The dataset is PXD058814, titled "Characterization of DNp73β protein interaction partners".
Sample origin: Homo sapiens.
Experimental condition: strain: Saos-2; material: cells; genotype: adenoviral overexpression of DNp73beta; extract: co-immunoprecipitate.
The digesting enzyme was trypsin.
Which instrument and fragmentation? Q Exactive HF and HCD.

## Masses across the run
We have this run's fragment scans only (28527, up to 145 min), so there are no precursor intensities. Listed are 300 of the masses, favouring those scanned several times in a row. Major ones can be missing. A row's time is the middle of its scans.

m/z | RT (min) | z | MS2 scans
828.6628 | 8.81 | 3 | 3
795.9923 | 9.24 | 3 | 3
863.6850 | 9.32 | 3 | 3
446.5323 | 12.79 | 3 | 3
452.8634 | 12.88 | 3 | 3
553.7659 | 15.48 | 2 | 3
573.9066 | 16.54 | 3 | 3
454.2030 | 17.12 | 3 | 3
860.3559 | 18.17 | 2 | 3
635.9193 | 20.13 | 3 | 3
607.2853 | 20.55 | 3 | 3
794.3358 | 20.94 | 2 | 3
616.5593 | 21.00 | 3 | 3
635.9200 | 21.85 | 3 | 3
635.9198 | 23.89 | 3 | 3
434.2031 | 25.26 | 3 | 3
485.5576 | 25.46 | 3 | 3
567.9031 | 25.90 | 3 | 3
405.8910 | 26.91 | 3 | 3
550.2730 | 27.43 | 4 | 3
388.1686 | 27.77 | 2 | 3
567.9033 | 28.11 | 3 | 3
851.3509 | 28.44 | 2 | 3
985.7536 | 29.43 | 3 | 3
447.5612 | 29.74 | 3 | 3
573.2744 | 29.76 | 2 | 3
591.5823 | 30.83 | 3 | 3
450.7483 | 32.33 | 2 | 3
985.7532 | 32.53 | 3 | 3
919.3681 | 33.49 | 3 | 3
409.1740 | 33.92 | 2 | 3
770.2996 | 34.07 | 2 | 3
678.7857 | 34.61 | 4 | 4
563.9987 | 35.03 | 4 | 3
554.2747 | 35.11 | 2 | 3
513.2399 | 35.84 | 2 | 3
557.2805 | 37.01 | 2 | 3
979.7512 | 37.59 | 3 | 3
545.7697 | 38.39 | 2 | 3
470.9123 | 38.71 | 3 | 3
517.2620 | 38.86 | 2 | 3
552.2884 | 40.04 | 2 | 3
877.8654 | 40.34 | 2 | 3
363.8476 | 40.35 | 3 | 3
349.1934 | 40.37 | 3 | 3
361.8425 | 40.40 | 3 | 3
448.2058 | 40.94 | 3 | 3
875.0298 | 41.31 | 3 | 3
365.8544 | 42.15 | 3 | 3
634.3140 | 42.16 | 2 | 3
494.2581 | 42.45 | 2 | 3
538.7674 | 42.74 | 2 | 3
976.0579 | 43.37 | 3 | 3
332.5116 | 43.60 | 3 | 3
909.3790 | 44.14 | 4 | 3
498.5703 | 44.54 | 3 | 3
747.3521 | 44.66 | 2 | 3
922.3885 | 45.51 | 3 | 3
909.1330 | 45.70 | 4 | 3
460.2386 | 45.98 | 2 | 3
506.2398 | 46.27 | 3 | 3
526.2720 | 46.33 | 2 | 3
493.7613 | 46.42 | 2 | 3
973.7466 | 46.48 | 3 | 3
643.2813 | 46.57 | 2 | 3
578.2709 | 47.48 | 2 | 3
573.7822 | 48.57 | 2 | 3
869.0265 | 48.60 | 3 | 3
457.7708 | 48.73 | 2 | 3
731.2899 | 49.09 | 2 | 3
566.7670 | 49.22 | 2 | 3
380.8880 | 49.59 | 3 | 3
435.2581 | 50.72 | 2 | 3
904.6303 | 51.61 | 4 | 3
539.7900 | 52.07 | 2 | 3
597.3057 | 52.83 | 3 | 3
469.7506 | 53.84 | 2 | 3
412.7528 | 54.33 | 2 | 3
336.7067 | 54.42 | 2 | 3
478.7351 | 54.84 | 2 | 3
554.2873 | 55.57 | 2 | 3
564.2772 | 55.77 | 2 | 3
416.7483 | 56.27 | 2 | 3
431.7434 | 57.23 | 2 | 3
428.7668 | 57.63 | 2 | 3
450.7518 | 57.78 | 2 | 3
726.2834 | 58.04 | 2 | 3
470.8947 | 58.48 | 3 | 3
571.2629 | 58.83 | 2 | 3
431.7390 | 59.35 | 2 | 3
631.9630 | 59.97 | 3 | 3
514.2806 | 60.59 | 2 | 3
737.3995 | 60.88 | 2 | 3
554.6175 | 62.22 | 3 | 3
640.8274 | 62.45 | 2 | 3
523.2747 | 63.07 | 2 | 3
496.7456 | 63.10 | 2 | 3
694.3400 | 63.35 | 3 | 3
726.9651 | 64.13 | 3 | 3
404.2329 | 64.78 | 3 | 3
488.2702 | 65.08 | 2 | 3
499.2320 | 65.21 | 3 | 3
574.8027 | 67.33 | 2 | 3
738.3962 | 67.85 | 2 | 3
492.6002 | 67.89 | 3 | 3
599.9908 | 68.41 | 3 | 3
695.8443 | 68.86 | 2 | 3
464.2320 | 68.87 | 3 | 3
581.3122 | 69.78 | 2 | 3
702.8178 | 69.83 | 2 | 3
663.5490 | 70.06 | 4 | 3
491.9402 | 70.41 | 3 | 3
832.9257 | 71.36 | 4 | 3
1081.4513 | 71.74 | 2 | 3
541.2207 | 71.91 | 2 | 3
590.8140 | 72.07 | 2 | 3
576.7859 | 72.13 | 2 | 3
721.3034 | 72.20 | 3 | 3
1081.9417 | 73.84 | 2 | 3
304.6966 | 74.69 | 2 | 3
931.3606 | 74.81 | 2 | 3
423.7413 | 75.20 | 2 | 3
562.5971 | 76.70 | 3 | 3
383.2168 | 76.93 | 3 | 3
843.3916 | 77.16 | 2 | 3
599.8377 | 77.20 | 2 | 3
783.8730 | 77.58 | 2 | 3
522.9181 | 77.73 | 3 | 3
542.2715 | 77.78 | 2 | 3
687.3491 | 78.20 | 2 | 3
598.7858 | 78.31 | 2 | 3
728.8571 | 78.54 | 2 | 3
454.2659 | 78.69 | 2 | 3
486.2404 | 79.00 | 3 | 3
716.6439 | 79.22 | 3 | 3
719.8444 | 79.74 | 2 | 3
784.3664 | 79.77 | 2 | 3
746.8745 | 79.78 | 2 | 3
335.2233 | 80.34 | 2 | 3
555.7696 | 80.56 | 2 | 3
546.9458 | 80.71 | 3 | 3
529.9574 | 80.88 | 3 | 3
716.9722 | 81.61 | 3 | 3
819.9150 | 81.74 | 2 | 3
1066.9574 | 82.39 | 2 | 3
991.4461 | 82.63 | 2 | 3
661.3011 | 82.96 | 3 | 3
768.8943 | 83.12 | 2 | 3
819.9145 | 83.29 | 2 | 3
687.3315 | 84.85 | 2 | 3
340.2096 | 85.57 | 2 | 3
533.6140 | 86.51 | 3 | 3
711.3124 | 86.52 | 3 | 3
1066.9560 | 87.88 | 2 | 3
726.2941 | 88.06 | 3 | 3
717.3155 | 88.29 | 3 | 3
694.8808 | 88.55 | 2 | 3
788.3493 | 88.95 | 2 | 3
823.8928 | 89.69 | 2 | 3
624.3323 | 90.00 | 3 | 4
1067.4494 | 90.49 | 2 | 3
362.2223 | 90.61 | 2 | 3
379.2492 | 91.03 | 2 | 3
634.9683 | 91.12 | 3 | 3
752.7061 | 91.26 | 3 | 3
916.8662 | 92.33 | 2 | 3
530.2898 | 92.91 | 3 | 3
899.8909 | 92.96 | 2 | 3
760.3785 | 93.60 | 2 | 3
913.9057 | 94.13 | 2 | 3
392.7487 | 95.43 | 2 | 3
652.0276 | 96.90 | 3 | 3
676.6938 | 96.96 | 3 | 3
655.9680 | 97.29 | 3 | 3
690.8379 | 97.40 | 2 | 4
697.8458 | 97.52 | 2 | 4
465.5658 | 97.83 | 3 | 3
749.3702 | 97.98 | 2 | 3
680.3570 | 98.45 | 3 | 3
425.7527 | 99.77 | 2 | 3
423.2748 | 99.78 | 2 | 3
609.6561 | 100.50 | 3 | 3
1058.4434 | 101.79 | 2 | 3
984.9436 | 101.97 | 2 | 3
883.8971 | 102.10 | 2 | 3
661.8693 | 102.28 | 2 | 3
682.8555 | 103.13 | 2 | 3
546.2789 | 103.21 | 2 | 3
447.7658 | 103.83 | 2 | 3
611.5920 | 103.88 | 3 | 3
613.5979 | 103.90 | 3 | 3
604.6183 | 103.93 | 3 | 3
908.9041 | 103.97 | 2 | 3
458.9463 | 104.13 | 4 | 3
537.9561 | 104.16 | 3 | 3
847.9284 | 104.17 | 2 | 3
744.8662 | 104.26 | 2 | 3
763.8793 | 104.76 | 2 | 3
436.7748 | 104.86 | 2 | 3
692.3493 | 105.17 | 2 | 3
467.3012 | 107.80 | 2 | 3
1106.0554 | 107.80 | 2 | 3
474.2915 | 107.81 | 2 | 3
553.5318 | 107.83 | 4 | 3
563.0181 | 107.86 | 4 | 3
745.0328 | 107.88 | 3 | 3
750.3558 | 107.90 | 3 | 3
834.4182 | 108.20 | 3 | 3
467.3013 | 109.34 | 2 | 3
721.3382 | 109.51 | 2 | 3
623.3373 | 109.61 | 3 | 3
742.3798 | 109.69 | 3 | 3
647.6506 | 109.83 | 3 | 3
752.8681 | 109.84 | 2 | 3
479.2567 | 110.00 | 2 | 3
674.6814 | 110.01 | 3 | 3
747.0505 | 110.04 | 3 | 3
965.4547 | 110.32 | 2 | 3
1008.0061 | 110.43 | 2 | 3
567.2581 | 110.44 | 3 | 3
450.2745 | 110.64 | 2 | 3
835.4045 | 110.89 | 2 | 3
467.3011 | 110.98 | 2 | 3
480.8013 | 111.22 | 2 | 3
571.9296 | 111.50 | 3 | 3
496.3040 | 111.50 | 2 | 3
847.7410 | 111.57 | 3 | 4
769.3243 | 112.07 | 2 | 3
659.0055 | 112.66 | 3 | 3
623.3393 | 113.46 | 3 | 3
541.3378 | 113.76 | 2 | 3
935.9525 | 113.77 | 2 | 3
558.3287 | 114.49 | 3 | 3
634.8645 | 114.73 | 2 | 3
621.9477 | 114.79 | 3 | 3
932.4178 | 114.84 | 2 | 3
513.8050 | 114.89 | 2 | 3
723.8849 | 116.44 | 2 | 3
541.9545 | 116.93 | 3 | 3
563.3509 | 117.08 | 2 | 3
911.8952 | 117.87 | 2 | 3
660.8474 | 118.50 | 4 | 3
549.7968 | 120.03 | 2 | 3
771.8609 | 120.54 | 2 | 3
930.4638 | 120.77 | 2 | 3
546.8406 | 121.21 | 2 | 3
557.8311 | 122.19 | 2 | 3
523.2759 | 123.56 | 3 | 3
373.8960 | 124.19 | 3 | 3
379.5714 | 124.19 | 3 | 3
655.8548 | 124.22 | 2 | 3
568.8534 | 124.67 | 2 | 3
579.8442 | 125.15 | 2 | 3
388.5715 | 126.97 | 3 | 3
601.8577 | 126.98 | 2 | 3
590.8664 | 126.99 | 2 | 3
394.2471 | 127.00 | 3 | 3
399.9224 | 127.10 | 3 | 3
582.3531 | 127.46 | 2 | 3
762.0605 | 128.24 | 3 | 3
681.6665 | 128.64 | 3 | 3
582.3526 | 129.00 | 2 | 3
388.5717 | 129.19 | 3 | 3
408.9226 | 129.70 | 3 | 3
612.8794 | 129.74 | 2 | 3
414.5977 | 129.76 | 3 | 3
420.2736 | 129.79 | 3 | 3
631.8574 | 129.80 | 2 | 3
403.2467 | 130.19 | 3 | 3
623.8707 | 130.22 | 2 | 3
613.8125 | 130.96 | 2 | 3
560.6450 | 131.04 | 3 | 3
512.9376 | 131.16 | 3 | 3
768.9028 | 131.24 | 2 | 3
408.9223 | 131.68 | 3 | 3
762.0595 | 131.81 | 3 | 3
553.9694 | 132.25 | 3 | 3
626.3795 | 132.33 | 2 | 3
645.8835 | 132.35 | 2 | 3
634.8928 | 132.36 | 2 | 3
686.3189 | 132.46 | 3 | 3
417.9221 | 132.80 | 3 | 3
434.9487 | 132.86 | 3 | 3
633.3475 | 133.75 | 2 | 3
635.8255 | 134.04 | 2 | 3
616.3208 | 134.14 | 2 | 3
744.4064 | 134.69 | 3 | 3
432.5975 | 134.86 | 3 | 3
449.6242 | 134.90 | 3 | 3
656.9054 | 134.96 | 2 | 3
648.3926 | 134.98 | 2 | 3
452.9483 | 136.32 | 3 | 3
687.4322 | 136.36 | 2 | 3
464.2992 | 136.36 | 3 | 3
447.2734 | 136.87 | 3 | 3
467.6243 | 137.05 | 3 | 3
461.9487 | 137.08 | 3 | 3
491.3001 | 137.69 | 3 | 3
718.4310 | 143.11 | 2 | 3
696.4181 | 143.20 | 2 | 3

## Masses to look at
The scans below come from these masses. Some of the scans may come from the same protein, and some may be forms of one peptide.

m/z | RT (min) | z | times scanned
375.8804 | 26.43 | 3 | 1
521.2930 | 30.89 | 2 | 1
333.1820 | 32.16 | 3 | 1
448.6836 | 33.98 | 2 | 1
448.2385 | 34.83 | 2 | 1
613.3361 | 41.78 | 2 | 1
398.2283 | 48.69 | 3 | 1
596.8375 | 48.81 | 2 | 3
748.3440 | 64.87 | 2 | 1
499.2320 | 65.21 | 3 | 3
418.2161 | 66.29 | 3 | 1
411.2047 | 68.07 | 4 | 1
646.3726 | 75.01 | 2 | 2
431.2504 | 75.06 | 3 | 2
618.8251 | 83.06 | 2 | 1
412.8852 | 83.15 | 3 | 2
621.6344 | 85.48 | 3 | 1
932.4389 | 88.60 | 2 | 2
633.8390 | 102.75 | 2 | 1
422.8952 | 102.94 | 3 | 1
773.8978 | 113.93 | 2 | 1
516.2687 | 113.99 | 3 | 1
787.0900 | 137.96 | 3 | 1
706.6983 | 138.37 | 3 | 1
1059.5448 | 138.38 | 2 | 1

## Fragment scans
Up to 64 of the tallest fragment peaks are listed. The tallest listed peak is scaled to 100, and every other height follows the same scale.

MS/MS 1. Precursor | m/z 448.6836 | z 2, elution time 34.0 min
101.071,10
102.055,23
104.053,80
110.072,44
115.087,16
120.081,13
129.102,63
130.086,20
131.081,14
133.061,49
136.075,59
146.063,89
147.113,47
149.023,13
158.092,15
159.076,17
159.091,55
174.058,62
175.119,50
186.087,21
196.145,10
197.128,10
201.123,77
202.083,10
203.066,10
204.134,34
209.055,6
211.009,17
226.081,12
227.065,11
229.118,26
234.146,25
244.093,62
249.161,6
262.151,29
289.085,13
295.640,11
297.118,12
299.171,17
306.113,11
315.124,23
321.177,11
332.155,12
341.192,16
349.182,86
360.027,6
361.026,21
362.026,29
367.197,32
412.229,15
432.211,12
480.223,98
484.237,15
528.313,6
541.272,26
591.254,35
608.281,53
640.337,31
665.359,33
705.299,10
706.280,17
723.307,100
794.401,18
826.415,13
Rank 1: (ac)-MDQMSSR
Assignment confidence: confident, 99%
Peak assignments: 175.12: y1 | 262.15: y2 | 349.18: y3 | 480.22: y4 | 608.28: y5 | 723.31: y6 | 174.06: b1 | 289.09: b2 | 158.09: y1-NH3 | 332.16: y3-NH3 | 591.25: y5-NH3 | 295.64: y5-H2O^2+ | 705.30: y6-H2O | 706.28: y6-NH3 | 146.06: a1 | 244.09: internal-DQ | 306.11: internal-MSS | 101.07: immonium Q | 104.05: immonium M
Further peaks fit a co-eluting peptide: ASNGDAWVEAHGK/3 at m/z 447.88, with 147.11: y1 | 159.08: b2 | 204.13: y2 | 341.19: y3 | 412.23: y4 | 541.27: y5 | 640.34: y6 | 826.42: y7

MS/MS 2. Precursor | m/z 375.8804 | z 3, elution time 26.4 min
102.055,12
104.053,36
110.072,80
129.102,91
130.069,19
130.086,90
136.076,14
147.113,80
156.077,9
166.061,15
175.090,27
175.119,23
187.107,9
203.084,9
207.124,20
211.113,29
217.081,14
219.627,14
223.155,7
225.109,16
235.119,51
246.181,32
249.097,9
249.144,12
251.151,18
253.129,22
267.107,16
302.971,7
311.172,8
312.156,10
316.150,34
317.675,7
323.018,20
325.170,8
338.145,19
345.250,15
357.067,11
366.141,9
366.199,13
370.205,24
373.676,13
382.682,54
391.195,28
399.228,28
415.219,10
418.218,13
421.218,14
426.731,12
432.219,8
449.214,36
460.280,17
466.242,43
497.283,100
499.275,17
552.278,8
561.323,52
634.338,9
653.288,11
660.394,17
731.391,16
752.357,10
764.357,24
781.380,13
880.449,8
Rank 1: KAEHVTDVVK
Assignment confidence: confident, 99%
Peak assignments: 147.11: y1 | 246.18: y2 | 345.25: y3 | 460.28: y4 | 561.32: y5 | 660.39: y6 | 399.23: y7^2+ | 499.28: y9^2+ | 466.24: b4 | 781.38: b7 | 391.20: b7^2+ | 880.45: b8 | 129.10: y1-H2O | 130.09: y1-NH3 | 311.17: b3-H2O | 312.16: b3-NH3 | 449.21: b4-NH3 | 225.11: b4-NH3^2+ | 325.17: b6-NH3^2+ | 764.36: b7-NH3 | 382.68: b7-NH3^2+ | 432.22: b8-NH3^2+ | 370.21: precursor-NH3^3+ | 217.08: internal-TD | 249.10: internal-EH-H2O | 267.11: internal-EH | 316.15: internal-VTD | 338.15: internal-AEH | 415.22: internal-VTDV | 102.06: immonium E | 110.07: immonium H

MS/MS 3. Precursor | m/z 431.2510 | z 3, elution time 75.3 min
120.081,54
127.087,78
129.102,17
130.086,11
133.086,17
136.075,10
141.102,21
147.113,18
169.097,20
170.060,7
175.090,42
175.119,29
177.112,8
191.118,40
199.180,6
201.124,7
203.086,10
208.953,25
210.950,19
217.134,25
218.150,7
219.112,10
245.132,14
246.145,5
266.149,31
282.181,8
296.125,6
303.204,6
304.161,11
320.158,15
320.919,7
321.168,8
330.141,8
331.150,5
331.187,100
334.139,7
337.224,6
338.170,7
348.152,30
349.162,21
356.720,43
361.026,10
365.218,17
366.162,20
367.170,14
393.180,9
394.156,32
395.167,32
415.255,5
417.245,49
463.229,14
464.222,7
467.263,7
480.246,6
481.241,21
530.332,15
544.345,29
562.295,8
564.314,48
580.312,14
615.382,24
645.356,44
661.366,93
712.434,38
Rank 1: QSPPAVPALGAGVK
Assignment confidence: probable, 90%
Peak assignments: 147.11: y1 | 303.20: y3 | 544.35: y6 | 615.38: y7 | 712.43: y8 | 356.72: y8^2+ | 481.24: b5 | 580.31: b6 | 129.10: y1-H2O | 130.09: y1-NH3 | 296.13: b3-NH3 | 393.18: b4-NH3 | 463.23: b5-H2O | 562.30: b6-H2O

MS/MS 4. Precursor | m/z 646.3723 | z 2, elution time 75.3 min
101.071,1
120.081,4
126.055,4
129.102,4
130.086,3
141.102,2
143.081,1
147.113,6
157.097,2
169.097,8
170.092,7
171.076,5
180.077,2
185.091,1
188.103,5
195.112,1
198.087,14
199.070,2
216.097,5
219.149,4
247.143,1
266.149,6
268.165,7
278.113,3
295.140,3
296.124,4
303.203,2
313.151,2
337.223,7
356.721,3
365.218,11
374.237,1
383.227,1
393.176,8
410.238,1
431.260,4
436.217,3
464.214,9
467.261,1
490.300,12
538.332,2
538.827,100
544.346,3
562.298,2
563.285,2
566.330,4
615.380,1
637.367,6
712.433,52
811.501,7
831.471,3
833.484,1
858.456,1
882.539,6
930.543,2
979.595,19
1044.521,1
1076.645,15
The same neutral mass as scan 3, at another charge and at about the same time. The peaks in common include that scan's y1, y3, y6, y7, y8 and y8^2+.
Rank 1: QSPPAVPALGAGVK
Assignment confidence: confident, 99%
Peak assignments: 147.11: y1 | 303.20: y3 | 374.24: y4 | 431.26: y5 | 544.35: y6 | 615.38: y7 | 712.43: y8 | 356.72: y8^2+ | 811.50: y9 | 882.54: y10 | 979.60: y11 | 490.30: y11^2+ | 1076.65: y12 | 538.83: y12^2+ | 216.10: b2 | 313.15: b3 | 129.10: y1-H2O | 130.09: y1-NH3 | 198.09: b2-H2O | 199.07: b2-NH3 | 295.14: b3-H2O | 296.12: b3-NH3 | 393.18: b4-NH3 | 464.21: b5-NH3 | 562.30: b6-H2O | 563.29: b6-NH3 | 101.07: a1 | 188.10: a2 | 637.37: precursor-H2O^2+ | 141.10: internal-PA-CO | 157.10: internal-GV | 169.10: internal-PA | 185.09: internal-SP | 195.11: internal-PP | 266.15: internal-PPA | 268.17: internal-PAV | 365.22: internal-PPAV | 410.24: internal-PALGA | 467.26: internal-PALGAG

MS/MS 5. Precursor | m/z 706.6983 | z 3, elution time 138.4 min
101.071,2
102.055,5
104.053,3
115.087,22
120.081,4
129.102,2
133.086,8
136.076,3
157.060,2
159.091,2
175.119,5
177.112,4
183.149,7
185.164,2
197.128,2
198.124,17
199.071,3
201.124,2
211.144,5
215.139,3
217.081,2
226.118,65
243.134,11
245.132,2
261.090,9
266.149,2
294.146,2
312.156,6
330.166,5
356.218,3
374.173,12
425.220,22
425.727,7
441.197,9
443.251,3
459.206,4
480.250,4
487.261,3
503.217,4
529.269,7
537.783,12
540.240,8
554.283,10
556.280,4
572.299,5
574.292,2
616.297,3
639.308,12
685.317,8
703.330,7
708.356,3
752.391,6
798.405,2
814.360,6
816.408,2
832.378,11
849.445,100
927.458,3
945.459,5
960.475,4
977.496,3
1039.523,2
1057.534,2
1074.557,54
Rank 1: ESLELMELVPQPLVDSYR
Assignment confidence: confident, 99%
Peak assignments: 175.12: y1 | 425.22: y3 | 540.24: y4 | 639.31: y5 | 752.39: y6 | 849.45: y7 | 977.50: y8 | 1074.56: y9 | 537.78: y9^2+ | 217.08: b2 | 330.17: b3 | 459.21: b4 | 572.30: b5 | 703.33: b6 | 832.38: b7 | 945.46: b8 | 960.48: y8-NH3 | 480.25: y8-H2O^2+ | 1057.53: y9-NH3 | 529.27: y9-NH3^2+ | 199.07: b2-H2O | 312.16: b3-H2O | 441.20: b4-H2O | 554.28: b5-H2O | 685.32: b6-H2O | 814.36: b7-H2O | 927.46: b8-H2O | 102.06: a1 | 183.15: internal-PL-CO | 197.13: internal-VP | 198.12: internal-PQ-CO | 201.12: internal-SL | 211.14: internal-PL | 215.14: internal-LE-CO | 226.12: internal-PQ | 243.13: internal-LE | 245.13: internal-LM | 261.09: internal-ME | 356.22: internal-LEL | 374.17: internal-ELM | 443.25: internal-SLEL | 487.26: internal-LELM | 503.22: internal-ELME | 101.07: immonium Q | 104.05: immonium M | 136.08: immonium Y

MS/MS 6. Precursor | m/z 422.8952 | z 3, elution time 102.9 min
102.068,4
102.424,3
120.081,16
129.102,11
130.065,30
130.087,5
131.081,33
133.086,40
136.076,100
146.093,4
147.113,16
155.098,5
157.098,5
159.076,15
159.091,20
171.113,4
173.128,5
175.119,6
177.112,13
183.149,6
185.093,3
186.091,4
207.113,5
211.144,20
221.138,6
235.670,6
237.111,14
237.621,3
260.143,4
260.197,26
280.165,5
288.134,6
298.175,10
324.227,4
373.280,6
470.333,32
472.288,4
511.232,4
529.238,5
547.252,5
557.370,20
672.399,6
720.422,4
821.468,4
Rank 1: SATWTYSPLLK
Assignment confidence: confident, 99%
Peak assignments: 147.11: y1 | 260.20: y2 | 373.28: y3 | 470.33: y4 | 235.67: y4^2+ | 557.37: y5 | 720.42: y6 | 821.47: y7 | 159.08: b2 | 547.25: b5 | 129.10: y1-H2O | 130.09: y1-NH3 | 529.24: b5-H2O | 131.08: a2 | 157.10: internal-SP-CO | 183.15: internal-PL-CO | 185.09: internal-SP | 211.14: internal-PL | 280.17: internal-SPL-H2O | 288.13: internal-TW | 298.18: internal-SPL | 324.23: internal-PLL | 136.08: immonium Y | 159.09: immonium W

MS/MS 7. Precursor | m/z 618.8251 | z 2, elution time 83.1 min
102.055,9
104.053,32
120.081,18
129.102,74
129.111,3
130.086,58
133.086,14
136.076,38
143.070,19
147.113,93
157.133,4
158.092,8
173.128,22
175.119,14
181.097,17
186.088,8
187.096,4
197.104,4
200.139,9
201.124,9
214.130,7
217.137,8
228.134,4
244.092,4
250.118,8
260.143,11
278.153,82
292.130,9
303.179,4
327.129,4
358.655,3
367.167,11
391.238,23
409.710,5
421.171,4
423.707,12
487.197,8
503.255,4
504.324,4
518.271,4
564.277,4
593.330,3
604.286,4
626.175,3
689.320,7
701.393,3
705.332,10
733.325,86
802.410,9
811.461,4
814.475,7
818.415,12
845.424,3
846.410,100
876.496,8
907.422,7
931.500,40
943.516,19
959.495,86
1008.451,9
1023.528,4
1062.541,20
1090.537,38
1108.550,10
Rank 1: GRENFEILMK
Assignment confidence: confident, 99%
Peak assignments: 147.11: y1 | 278.15: y2 | 391.24: y3 | 504.32: y4 | 1023.53: y8 | 214.13: b2 | 604.29: b5 | 733.33: b6 | 367.17: b6^2+ | 846.41: b7 | 423.71: b7^2+ | 959.50: b8 | 1090.54: b9 | 129.10: y1-H2O | 130.09: y1-NH3 | 260.14: y2-H2O | 503.26: y8-H2O^2+ | 197.10: b2-NH3 | 358.66: b6-NH3^2+ | 705.33: a6 | 818.42: a7 | 931.50: a8 | 1062.54: a9 | 244.09: internal-EN | 102.06: immonium E | 104.05: immonium M | 120.08: immonium F

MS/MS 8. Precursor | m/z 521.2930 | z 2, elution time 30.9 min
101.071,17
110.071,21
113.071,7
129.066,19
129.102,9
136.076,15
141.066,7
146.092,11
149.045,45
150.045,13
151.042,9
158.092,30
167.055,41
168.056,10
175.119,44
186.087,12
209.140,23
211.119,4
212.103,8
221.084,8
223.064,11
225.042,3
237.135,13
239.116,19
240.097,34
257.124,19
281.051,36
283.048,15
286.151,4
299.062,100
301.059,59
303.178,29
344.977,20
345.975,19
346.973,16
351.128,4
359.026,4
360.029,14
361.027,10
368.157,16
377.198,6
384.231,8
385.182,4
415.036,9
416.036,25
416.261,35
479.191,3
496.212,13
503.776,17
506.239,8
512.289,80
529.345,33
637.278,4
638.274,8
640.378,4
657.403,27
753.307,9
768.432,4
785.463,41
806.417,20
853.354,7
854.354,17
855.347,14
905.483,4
Rank 1: QQQQLLQR
Assignment confidence: confident, 99%
Peak assignments: 175.12: y1 | 303.18: y2 | 416.26: y3 | 529.35: y4 | 657.40: y5 | 785.46: y6 | 257.12: b2 | 385.18: b3 | 158.09: y1-NH3 | 286.15: y2-NH3 | 640.38: y5-NH3 | 768.43: y6-NH3 | 239.12: b2-H2O | 240.10: b2-NH3 | 368.16: b3-NH3 | 496.21: b4-NH3 | 101.07: a1 | 512.29: precursor-H2O^2+

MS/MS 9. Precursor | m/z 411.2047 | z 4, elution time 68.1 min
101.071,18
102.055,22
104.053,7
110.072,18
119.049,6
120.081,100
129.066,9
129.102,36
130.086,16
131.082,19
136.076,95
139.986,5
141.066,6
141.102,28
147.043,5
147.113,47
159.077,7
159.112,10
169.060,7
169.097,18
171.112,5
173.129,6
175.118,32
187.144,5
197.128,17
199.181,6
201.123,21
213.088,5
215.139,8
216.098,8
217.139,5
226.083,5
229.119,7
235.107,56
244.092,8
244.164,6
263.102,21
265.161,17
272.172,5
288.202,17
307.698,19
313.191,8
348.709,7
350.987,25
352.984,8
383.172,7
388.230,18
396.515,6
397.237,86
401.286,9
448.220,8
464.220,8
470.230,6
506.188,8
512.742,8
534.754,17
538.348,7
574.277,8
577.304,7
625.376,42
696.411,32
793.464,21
Rank 1: DFNEGQSAPASHLIR
Assignment confidence: confident, 99%
Peak assignments: 175.12: y1 | 288.20: y2 | 401.29: y3 | 538.35: y4 | 625.38: y5 | 313.19: y5^2+ | 696.41: y6 | 348.71: y6^2+ | 793.46: y7 | 397.24: y7^2+ | 265.16: y7^3+ | 263.10: b2 | 506.19: b4 | 388.23: y7-H2O^2+ | 235.11: a2 | 131.08: internal-SA-CO | 141.07: internal-SA-H2O | 141.10: internal-AP-CO | 159.08: internal-SA | 169.10: internal-AP | 216.10: internal-QS | 226.08: internal-NE-H2O | 244.09: internal-NE | 101.07: immonium Q | 102.06: immonium E | 110.07: immonium H | 120.08: immonium F

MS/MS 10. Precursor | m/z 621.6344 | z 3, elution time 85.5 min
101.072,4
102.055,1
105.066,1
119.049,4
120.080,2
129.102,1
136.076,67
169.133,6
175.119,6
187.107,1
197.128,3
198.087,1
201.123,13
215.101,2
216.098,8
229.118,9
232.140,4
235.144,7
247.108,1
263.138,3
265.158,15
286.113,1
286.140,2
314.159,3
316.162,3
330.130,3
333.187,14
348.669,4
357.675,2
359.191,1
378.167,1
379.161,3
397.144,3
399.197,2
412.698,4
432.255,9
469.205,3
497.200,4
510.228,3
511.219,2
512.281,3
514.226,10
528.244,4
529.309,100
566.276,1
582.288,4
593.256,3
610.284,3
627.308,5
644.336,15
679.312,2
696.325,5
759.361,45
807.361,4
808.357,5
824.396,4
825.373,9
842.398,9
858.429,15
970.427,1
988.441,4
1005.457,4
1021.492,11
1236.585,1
Rank 1: VEGNNLSQYVDDPVTGR
Assignment confidence: confident, 99%
Peak assignments: 175.12: y1 | 232.14: y2 | 333.19: y3 | 432.26: y4 | 529.31: y5 | 265.16: y5^2+ | 644.34: y6 | 759.36: y7 | 858.43: y8 | 1021.49: y9 | 1236.59: y11 | 229.12: b2 | 286.14: b3 | 514.23: b5 | 627.31: b6 | 842.40: b8 | 1005.46: b9 | 316.16: y3-NH3 | 512.28: y5-NH3 | 314.16: y6-NH3^2+ | 566.28: y10-H2O^2+ | 497.20: b5-NH3 | 610.28: b6-NH3 | 696.33: b7-H2O | 824.40: b8-H2O | 825.37: b8-NH3 | 988.44: b9-NH3 | 201.12: a2 | 169.13: internal-PV-CO | 187.11: internal-VD-CO | 197.13: internal-PV | 198.09: internal-SQ-H2O | 215.10: internal-VD | 216.10: internal-SQ | 235.14: internal-YV-CO | 263.14: internal-YV | 286.11: internal-GNN | 330.13: internal-VDD | 378.17: internal-YVD | 379.16: internal-SQY | 399.20: internal-GNNL | 101.07: immonium Q | 102.06: immonium E | 136.08: immonium Y

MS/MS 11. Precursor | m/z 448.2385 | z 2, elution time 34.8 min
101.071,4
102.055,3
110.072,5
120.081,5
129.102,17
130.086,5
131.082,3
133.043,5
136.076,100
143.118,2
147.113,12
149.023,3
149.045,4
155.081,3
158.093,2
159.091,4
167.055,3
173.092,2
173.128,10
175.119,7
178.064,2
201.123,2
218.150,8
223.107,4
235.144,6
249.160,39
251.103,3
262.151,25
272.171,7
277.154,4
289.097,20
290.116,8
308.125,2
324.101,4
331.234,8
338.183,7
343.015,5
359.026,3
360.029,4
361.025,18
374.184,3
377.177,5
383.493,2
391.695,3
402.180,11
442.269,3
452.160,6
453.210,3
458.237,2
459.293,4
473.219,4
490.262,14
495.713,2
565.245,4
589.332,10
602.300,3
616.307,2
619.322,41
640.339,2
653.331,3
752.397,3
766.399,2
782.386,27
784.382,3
Rank 1: LYC(cam)QIAK
Assignment confidence: confident, 99%
Peak assignments: 147.11: y1 | 218.15: y2 | 331.23: y3 | 459.29: y4 | 619.32: y5 | 782.39: y6 | 391.70: y6^2+ | 277.15: b2 | 565.25: b4 | 129.10: y1-H2O | 130.09: y1-NH3 | 201.12: y2-NH3 | 442.27: y4-NH3 | 602.30: y5-NH3 | 249.16: a2 | 289.10: internal-C(cam)Q | 324.10: internal-YC(cam) | 402.18: internal-C(cam)QI | 452.16: internal-YC(cam)Q | 473.22: internal-C(cam)QIA | 101.07: immonium Q | 133.04: immonium C(cam) | 136.08: immonium Y

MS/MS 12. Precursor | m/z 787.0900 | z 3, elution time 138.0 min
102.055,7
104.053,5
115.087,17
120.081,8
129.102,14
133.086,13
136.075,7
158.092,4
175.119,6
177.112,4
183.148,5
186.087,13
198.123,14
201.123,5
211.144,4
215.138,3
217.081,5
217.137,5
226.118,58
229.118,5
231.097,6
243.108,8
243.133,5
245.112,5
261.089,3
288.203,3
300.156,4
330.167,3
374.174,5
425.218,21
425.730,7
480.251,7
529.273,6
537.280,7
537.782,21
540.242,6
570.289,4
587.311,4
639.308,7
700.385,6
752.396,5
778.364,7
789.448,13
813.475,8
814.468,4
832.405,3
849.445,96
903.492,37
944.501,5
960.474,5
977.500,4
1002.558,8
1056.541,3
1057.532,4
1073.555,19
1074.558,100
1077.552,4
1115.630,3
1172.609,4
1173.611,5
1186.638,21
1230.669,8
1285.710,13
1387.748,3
Against scan 5, the neutral mass is about 241.18 Da heavier. Recurring here: that scan's y3, y4, y5, y6, y7, y8, y9 and y9^2+. Moved by the same mass: that scan's b4 to 700.39 (b6 here), b5 to 813.48 (b7 here), b6 to 944.50 (b8 here), b7 to 1073.56 (b9 here), b8 to 1186.64 (b10 here).
Rank 1: LKESLELMELVPQPLVDSYR
Assignment confidence: confident, 98%
Peak assignments: 175.12: y1 | 425.22: y3 | 540.24: y4 | 639.31: y5 | 752.40: y6 | 849.45: y7 | 977.50: y8 | 1074.56: y9 | 537.78: y9^2+ | 1173.61: y10 | 587.31: y10^2+ | 700.39: b6 | 813.48: b7 | 944.50: b8 | 1073.56: b9 | 537.28: b9^2+ | 1186.64: b10 | 1285.71: b11 | 158.09: y1-NH3 | 832.41: y7-NH3 | 960.47: y8-NH3 | 480.25: y8-H2O^2+ | 1057.53: y9-NH3 | 529.27: y9-NH3^2+ | 177.11: b3-H2O^2+ | 1056.54: b9-NH3 | 183.15: internal-PL-CO | 198.12: internal-PQ-CO | 201.12: internal-SL | 211.14: internal-PL | 215.14: internal-LE-CO | 217.08: internal-ES | 226.12: internal-PQ | 243.13: internal-LE | 261.09: internal-ME | 330.17: internal-ESL | 374.17: internal-ELM | 102.06: immonium E | 104.05: immonium M | 136.08: immonium Y

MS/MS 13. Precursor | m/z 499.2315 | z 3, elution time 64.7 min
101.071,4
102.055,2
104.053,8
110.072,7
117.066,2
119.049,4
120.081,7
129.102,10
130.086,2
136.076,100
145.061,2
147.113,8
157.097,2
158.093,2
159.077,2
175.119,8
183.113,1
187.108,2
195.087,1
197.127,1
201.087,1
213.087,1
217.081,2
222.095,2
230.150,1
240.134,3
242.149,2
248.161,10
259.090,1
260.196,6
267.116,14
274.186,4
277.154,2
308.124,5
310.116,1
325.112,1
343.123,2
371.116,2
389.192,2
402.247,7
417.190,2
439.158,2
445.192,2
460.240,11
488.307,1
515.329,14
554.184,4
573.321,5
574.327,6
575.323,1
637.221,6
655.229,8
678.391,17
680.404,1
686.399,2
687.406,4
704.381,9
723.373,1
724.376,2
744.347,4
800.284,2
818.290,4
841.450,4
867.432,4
Rank 1: HGDEDTYYLQVR
Assignment confidence: confident, 99%
Peak assignments: 175.12: y1 | 274.19: y2 | 402.25: y3 | 515.33: y4 | 678.39: y5 | 841.45: y6 | 195.09: b2 | 310.12: b3 | 439.16: b4 | 554.18: b5 | 655.23: b6 | 818.29: b7 | 158.09: y1-NH3 | 637.22: b6-H2O | 800.28: b7-H2O | 217.08: internal-DT | 242.15: internal-LQ | 277.15: internal-YL | 101.07: immonium Q | 102.06: immonium E | 110.07: immonium H | 136.08: immonium Y

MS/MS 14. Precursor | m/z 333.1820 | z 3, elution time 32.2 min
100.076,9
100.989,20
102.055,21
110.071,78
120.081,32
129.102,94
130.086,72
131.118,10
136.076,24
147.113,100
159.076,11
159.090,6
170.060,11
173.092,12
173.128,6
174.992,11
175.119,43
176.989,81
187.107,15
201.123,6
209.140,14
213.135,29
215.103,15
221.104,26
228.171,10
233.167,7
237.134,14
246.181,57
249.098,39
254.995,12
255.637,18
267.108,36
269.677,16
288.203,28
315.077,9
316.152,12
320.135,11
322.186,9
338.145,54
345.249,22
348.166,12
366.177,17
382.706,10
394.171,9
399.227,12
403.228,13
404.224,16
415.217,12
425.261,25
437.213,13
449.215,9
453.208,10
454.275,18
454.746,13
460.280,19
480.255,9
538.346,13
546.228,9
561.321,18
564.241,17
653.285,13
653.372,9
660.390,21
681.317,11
Relative to scan 2, the neutral mass is about 128.10 Da lighter. Shared peaks include scan 2's y1, y2, y3, y4, y5, y6 and y7^2+. Shifted by that mass: scan 2's b4 to 338.15 (b3 here), b7 to 653.29 (b6 here).
Rank 1: AEHVTDVVK
Assignment confidence: confident, 99%
Peak assignments: 147.11: y1 | 246.18: y2 | 345.25: y3 | 173.13: y3^2+ | 460.28: y4 | 561.32: y5 | 660.39: y6 | 399.23: y7^2+ | 338.15: b3 | 437.21: b4 | 653.29: b6 | 129.10: y1-H2O | 130.09: y1-NH3 | 228.17: y2-H2O | 322.19: y6-NH3^2+ | 454.75: y8-H2O^2+ | 320.14: b3-H2O | 173.09: a2 | 316.15: internal-VTD | 348.17: internal-EHV-H2O | 366.18: internal-EHV | 415.22: internal-VTDV | 453.21: internal-HVTD | 102.06: immonium E | 110.07: immonium H

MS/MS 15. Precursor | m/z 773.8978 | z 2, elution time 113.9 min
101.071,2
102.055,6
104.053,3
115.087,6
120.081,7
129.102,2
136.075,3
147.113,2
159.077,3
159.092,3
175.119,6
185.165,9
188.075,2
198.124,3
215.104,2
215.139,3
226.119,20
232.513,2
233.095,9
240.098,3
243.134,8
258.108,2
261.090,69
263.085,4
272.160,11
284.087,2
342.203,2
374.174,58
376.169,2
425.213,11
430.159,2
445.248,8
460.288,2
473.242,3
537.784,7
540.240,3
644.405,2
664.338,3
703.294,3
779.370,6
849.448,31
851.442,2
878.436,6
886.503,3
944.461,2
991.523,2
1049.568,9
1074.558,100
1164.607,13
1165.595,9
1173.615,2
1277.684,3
Against scan 5, the neutral mass is about 571.29 Da lighter. The peaks in common include scan 5's y1, y3, y4, y7, y9 and y9^2+. Shifted by that mass: scan 5's b7 to 261.09 (b2 here), b8 to 374.17 (b3 here).
Rank 1: MELVPQPLVDSYR
Assignment confidence: confident, 99%
Peak assignments: 175.12: y1 | 425.21: y3 | 540.24: y4 | 849.45: y7 | 1074.56: y9 | 537.78: y9^2+ | 1173.62: y10 | 261.09: b2 | 374.17: b3 | 473.24: b4 | 233.10: a2 | 445.25: a4 | 198.12: internal-PQ-CO | 215.10: internal-VD | 215.14: internal-EL-CO | 226.12: internal-PQ | 243.13: internal-EL | 342.20: internal-ELV | 101.07: immonium Q | 102.06: immonium E | 104.05: immonium M | 136.08: immonium Y

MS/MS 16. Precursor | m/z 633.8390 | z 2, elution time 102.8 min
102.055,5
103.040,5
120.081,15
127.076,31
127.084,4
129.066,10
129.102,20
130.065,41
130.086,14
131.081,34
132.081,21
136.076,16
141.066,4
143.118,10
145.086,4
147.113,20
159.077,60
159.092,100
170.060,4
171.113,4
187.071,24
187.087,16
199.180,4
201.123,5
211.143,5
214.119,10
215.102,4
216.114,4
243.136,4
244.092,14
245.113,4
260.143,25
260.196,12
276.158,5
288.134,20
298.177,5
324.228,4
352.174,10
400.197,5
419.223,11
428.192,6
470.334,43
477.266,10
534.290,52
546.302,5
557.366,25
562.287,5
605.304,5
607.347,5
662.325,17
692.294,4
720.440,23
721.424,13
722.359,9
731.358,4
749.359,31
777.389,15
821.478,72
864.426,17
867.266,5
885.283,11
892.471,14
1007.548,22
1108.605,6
The same neutral mass as scan 6, in a different charge state and at about the same time. The peaks in common include that scan's b2, y1, y2, y4, y5 and y7.
Rank 1: SATWTYSPLLK
Assignment confidence: confident, 99%
Peak assignments: 147.11: y1 | 260.20: y2 | 470.33: y4 | 557.37: y5 | 821.48: y7 | 1007.55: y8 | 1108.61: y9 | 159.08: b2 | 129.10: y1-H2O | 130.09: y1-NH3 | 141.07: b2-H2O | 428.19: b4-H2O | 131.08: a2 | 211.14: internal-PL | 288.13: internal-TW | 298.18: internal-SPL | 324.23: internal-PLL | 136.08: immonium Y | 159.09: immonium W

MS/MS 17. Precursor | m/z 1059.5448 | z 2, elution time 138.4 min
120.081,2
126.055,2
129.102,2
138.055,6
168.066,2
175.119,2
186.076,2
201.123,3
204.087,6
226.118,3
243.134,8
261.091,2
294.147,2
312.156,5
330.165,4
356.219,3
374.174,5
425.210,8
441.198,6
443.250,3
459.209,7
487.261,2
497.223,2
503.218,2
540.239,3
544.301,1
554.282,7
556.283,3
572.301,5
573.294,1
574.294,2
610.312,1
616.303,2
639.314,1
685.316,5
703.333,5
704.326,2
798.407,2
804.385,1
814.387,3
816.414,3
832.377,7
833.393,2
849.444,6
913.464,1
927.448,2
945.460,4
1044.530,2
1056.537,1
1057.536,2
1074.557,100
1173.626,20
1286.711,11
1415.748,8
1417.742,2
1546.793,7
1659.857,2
Same neutral mass as scan 5, in a different charge state and at about the same time. The peaks in common include that scan's b7, b8, y1, y3, y4, y5, y7 and y9.
Rank 1: ESLELMELVPQPLVDSYR
Assignment confidence: confident, 98%
Peak assignments: 175.12: y1 | 425.21: y3 | 540.24: y4 | 639.31: y5 | 849.44: y7 | 1074.56: y9 | 1173.63: y10 | 1286.71: y11 | 1415.75: y12 | 1546.79: y13 | 330.17: b3 | 459.21: b4 | 703.33: b6 | 832.38: b7 | 945.46: b8 | 1044.53: b9 | 1056.54: y9-H2O | 1057.54: y9-NH3 | 312.16: b3-H2O | 441.20: b4-H2O | 554.28: b5-H2O | 685.32: b6-H2O | 927.45: b8-H2O | 804.39: a7 | 201.12: internal-SL | 226.12: internal-PQ | 243.13: internal-LE | 261.09: internal-ME | 356.22: internal-LEL | 374.17: internal-ELM | 443.25: internal-SLEL | 487.26: internal-LELM | 503.22: internal-ELME

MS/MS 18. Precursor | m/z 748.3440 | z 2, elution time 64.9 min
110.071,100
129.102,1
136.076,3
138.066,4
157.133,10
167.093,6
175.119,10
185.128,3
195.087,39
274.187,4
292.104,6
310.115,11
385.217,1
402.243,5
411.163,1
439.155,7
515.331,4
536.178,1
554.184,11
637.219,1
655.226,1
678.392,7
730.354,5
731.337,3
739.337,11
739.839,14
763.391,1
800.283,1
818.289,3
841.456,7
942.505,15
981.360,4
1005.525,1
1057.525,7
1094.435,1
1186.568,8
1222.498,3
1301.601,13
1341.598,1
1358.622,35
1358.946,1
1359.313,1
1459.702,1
Same neutral mass as scan 13, in a different charge state and at about the same time. Recurring here: scan 13's b6, b7, y1, y2, y3, y4, y5 and y6.
Rank 1: HGDEDTYYLQVR
Assignment confidence: confident, 99%
Peak assignments: 175.12: y1 | 274.19: y2 | 402.24: y3 | 515.33: y4 | 678.39: y5 | 841.46: y6 | 942.51: y7 | 1057.53: y8 | 1186.57: y9 | 1301.60: y10 | 1358.62: y11 | 195.09: b2 | 310.12: b3 | 439.16: b4 | 554.18: b5 | 655.23: b6 | 818.29: b7 | 981.36: b8 | 1094.44: b9 | 1222.50: b10 | 385.22: y3-NH3 | 1341.60: y11-NH3 | 292.10: b3-H2O | 536.18: b5-H2O | 637.22: b6-H2O | 800.28: b7-H2O | 167.09: a2 | 411.16: a4 | 739.34: precursor-H2O^2+ | 739.84: precursor-NH3^2+ | 110.07: immonium H | 136.08: immonium Y

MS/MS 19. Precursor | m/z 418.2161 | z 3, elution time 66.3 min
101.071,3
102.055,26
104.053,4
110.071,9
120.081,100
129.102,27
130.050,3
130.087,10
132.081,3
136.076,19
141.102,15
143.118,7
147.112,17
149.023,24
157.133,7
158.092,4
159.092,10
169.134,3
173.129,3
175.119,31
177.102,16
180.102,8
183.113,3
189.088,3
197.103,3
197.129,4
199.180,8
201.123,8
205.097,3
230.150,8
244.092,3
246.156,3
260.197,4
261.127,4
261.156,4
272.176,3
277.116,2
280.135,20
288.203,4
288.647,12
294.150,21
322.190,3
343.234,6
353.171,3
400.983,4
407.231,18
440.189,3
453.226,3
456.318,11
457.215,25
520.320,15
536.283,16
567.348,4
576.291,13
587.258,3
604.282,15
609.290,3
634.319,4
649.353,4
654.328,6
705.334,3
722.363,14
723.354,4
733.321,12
Relative to scan 7, this peptide measures about 15.99 Da heavier. Recurring here: scan 7's b5, b6 and y1. Moved by the same mass: that scan's y2 to 294.15, y3 to 407.23, y4 to 520.32.
Rank 1: GRENFEILM(ox)K
Assignment confidence: confident, 99%
Peak assignments: 147.11: y1 | 294.15: y2 | 407.23: y3 | 520.32: y4 | 649.35: y5 | 457.22: b4 | 604.28: b5 | 733.32: b6 | 129.10: y1-H2O | 130.09: y1-NH3 | 230.15: y2-CH4SO | 343.23: y3-CH4SO | 456.32: y4-CH4SO | 197.10: b2-NH3 | 440.19: b4-NH3 | 587.26: b5-NH3 | 576.29: a5 | 705.33: a6 | 102.06: immonium E | 104.05: immonium M | 120.08: immonium F

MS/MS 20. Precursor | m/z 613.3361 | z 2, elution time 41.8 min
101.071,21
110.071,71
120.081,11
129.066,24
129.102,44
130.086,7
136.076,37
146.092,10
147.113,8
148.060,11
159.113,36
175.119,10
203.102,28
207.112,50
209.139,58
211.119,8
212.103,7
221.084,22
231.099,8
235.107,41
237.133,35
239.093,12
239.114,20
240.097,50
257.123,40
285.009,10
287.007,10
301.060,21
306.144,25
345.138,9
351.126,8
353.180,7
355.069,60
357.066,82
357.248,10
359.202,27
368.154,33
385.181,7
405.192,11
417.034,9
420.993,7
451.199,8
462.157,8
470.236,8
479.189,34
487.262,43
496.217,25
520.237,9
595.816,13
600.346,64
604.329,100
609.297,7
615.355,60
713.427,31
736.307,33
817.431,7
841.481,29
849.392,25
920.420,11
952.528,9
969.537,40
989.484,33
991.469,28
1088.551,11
Relative to scan 8, the neutral mass is about 184.09 Da heavier. Shared peaks include scan 8's b2 and b3. Shifted by that mass: that scan's y1 to 359.20 (y3 here), y2 to 487.26 (y4 here), y3 to 600.35 (y5 here), y4 to 713.43 (y6 here), y5 to 841.48 (y7 here).
Rank 1: QQQQLLQRPS
Assignment confidence: confident, 99%
Peak assignments: 203.10: y2 | 359.20: y3 | 487.26: y4 | 600.35: y5 | 713.43: y6 | 841.48: y7 | 969.54: y8 | 257.12: b2 | 385.18: b3 | 470.24: y4-NH3 | 952.53: y8-NH3 | 239.11: b2-H2O | 240.10: b2-NH3 | 368.15: b3-NH3 | 496.22: b4-NH3 | 609.30: b5-NH3 | 101.07: a1 | 604.33: precursor-H2O^2+

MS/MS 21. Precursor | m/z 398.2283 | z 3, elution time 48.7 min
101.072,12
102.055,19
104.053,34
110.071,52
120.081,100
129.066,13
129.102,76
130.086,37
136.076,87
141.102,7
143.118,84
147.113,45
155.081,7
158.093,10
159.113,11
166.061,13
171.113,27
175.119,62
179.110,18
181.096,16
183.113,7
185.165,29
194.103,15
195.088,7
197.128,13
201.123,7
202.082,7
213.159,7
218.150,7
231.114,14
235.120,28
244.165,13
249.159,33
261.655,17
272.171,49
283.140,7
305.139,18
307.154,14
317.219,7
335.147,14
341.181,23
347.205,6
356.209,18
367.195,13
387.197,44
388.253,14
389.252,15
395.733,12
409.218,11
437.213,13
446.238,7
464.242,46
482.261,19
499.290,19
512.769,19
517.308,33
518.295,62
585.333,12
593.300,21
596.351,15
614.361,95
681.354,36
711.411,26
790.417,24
Rank 1: VSTPPPPGTAIR
Assignment confidence: probable, 90%
Peak assignments: 175.12: y1 | 517.31: y5 | 614.36: y6 | 711.41: y7 | 356.21: y7^2+ | 482.26: b5 | 158.09: y1-NH3 | 499.29: y5-H2O | 596.35: y6-H2O | 347.21: y7-H2O^2+ | 395.73: y8-H2O^2+ | 367.20: b4-H2O | 464.24: b5-H2O | 159.11: a2 | 446.24: internal-PPPPG

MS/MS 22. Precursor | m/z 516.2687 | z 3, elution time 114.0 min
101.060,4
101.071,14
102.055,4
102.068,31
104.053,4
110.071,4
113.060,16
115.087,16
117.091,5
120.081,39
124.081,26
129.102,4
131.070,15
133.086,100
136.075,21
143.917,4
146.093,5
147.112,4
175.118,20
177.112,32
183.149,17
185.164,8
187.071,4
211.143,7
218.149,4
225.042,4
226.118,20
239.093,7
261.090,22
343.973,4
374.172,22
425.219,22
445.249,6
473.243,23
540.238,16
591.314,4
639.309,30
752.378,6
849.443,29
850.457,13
The same neutral mass as scan 15, in a different charge state and at about the same time. Recurring here: that scan's b2, b3, b4, y1, y3, y4 and y7.
Rank 1: MELVPQPLVDSYR
Assignment confidence: confident, 99%
Peak assignments: 175.12: y1 | 425.22: y3 | 540.24: y4 | 639.31: y5 | 849.44: y7 | 261.09: b2 | 374.17: b3 | 473.24: b4 | 445.25: a4 | 101.07: immonium Q | 102.06: immonium E | 104.05: immonium M | 136.08: immonium Y

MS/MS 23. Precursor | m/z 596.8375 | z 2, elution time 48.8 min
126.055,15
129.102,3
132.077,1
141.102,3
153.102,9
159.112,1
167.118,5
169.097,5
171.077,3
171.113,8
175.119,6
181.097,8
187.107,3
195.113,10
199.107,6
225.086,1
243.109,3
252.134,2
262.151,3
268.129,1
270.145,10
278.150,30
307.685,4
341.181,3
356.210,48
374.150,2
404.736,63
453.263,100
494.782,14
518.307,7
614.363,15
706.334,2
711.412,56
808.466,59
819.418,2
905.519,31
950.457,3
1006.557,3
Same neutral mass as scan 21, in a different charge state and at about the same time. Shared peaks include that scan's y1, y6, y7 and y7^2+.
Rank 1: VSTPPPPGTAIR
Assignment confidence: confident, 99%
Peak assignments: 175.12: y1 | 614.36: y6 | 307.69: y6^2+ | 711.41: y7 | 356.21: y7^2+ | 808.47: y8 | 404.74: y8^2+ | 905.52: y9 | 453.26: y9^2+ | 1006.56: y10 | 187.11: b2 | 494.78: y10-H2O^2+ | 169.10: b2-H2O | 270.15: b3-H2O | 159.11: a2 | 167.12: internal-PP-CO | 171.11: internal-TP-CO | 181.10: internal-TP-H2O | 195.11: internal-PP | 199.11: internal-TP | 252.13: internal-PPG

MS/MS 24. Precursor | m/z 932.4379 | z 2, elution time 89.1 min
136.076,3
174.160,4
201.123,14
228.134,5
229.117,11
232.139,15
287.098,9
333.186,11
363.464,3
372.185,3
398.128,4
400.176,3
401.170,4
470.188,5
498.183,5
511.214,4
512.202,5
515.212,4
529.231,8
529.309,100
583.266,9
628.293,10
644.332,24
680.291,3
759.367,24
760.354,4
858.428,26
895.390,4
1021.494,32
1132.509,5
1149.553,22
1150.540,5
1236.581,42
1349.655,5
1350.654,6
Relative to scan 10, the neutral mass is about 0.98 Da heavier. The peaks in common include scan 10's y2, y3, y5, y6, y7, y8, y9 and y11. Moved by the same mass: that scan's b5 to 515.21, b6 to 628.29.
Rank 1: VEGN(deam)NLSQYVDDPVTGR
Assignment confidence: possible, 60%
Not ruled out: VEGNN(deam)LSQYVDDPVTGR (unlikely, 35%)
The site of the modification is ambiguous.
Peak assignments (best match): 232.14: y2 | 333.19: y3 | 529.31: y5 | 644.33: y6 | 759.37: y7 | 858.43: y8 | 1021.49: y9 | 1149.55: y10 | 1236.58: y11 | 1349.66: y12 | 229.12: b2 | 401.17: b4 | 515.21: b5 | 628.29: b6 | 1132.51: y10-NH3 | 498.18: b5-NH3 | 201.12: a2 | 228.13: internal-NL | 287.10: internal-GN(deam)N | 136.08: immonium Y | 1350.65: y12 M+1

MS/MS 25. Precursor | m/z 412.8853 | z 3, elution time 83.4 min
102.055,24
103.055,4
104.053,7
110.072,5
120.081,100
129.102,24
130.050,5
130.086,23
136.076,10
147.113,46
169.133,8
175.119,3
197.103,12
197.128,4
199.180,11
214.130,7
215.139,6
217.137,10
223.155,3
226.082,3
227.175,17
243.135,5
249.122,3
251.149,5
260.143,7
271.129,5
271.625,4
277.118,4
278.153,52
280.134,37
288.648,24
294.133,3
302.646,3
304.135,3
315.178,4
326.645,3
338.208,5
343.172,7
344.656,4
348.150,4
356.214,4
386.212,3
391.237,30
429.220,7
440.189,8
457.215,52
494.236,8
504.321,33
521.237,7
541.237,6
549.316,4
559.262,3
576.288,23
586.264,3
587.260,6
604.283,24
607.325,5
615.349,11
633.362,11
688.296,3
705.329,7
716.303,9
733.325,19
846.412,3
The same neutral mass as scan 7, at another charge and at about the same time. Recurring here: scan 7's b2, b5, b6, b7, y1, y2, y3 and y4.
Rank 1: GRENFEILMK
Assignment confidence: confident, 99%
Peak assignments: 147.11: y1 | 278.15: y2 | 391.24: y3 | 504.32: y4 | 633.36: y5 | 214.13: b2 | 343.17: b3 | 457.22: b4 | 604.28: b5 | 302.65: b5^2+ | 733.33: b6 | 846.41: b7 | 129.10: y1-H2O | 130.09: y1-NH3 | 260.14: y2-H2O | 615.35: y5-H2O | 197.10: b2-NH3 | 440.19: b4-NH3 | 587.26: b5-NH3 | 294.13: b5-NH3^2+ | 716.30: b6-NH3 | 315.18: a3 | 429.22: a4 | 576.29: a5 | 705.33: a6 | 199.18: internal-IL-CO | 215.14: internal-EI-CO | 227.18: internal-IL | 243.14: internal-EI | 249.12: internal-FE-CO | 277.12: internal-FE | 102.06: immonium E | 104.05: immonium M | 120.08: immonium F

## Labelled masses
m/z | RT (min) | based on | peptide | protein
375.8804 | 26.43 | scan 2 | KAEHVTDVVK | TP73
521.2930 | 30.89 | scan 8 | QQQQLLQR | TP73
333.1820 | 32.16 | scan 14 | AEHVTDVVK | TP73
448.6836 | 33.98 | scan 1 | (ac)-MDQMSSR | TP73
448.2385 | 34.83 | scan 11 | LYC(cam)QIAK | TP73 (or a close relative)
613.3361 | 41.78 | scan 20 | QQQQLLQRPS | TP73
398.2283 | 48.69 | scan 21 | VSTPPPPGTAIR | TP73
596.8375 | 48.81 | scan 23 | VSTPPPPGTAIR | TP73
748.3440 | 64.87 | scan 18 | HGDEDTYYLQVR | TP73
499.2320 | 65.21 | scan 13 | HGDEDTYYLQVR | TP73
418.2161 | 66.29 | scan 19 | GRENFEILM(ox)K | TP73
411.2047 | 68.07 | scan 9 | DFNEGQSAPASHLIR | TP73
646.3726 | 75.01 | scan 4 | QSPPAVPALGAGVK | TP73
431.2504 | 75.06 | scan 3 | QSPPAVPALGAGVK | TP73
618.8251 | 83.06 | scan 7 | GRENFEILMK | TP73
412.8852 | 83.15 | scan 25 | GRENFEILMK | TP73
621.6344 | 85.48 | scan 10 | VEGNNLSQYVDDPVTGR | TP73
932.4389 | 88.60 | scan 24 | VEGN(deam)NLSQYVDDPVTGR (site uncertain) | TP73
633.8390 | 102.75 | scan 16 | SATWTYSPLLK | TP73
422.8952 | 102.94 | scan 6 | SATWTYSPLLK | TP73
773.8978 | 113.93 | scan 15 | MELVPQPLVDSYR | TP73
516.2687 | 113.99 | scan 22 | MELVPQPLVDSYR | TP73
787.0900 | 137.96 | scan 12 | LKESLELMELVPQPLVDSYR | TP73
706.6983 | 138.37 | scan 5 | ESLELMELVPQPLVDSYR | TP73
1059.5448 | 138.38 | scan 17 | ESLELMELVPQPLVDSYR | TP73

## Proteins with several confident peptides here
- Scans 1, 2, 3, 4, 5, 6, 7, 8, 9, 10, 11, 12, 13, 14, 15, 16, 17, 18, 19, 20, 21, 22, 23, 24 and 25: 16 peptides of Tumor protein p73 (TP73, O15350). These scans cover residues 72-78, 139-149, 151-157, 165-176, 183-192, 202-233, 332-345 and 349-400 of its 636 residues. 1 of the peptides could also come from a close relative.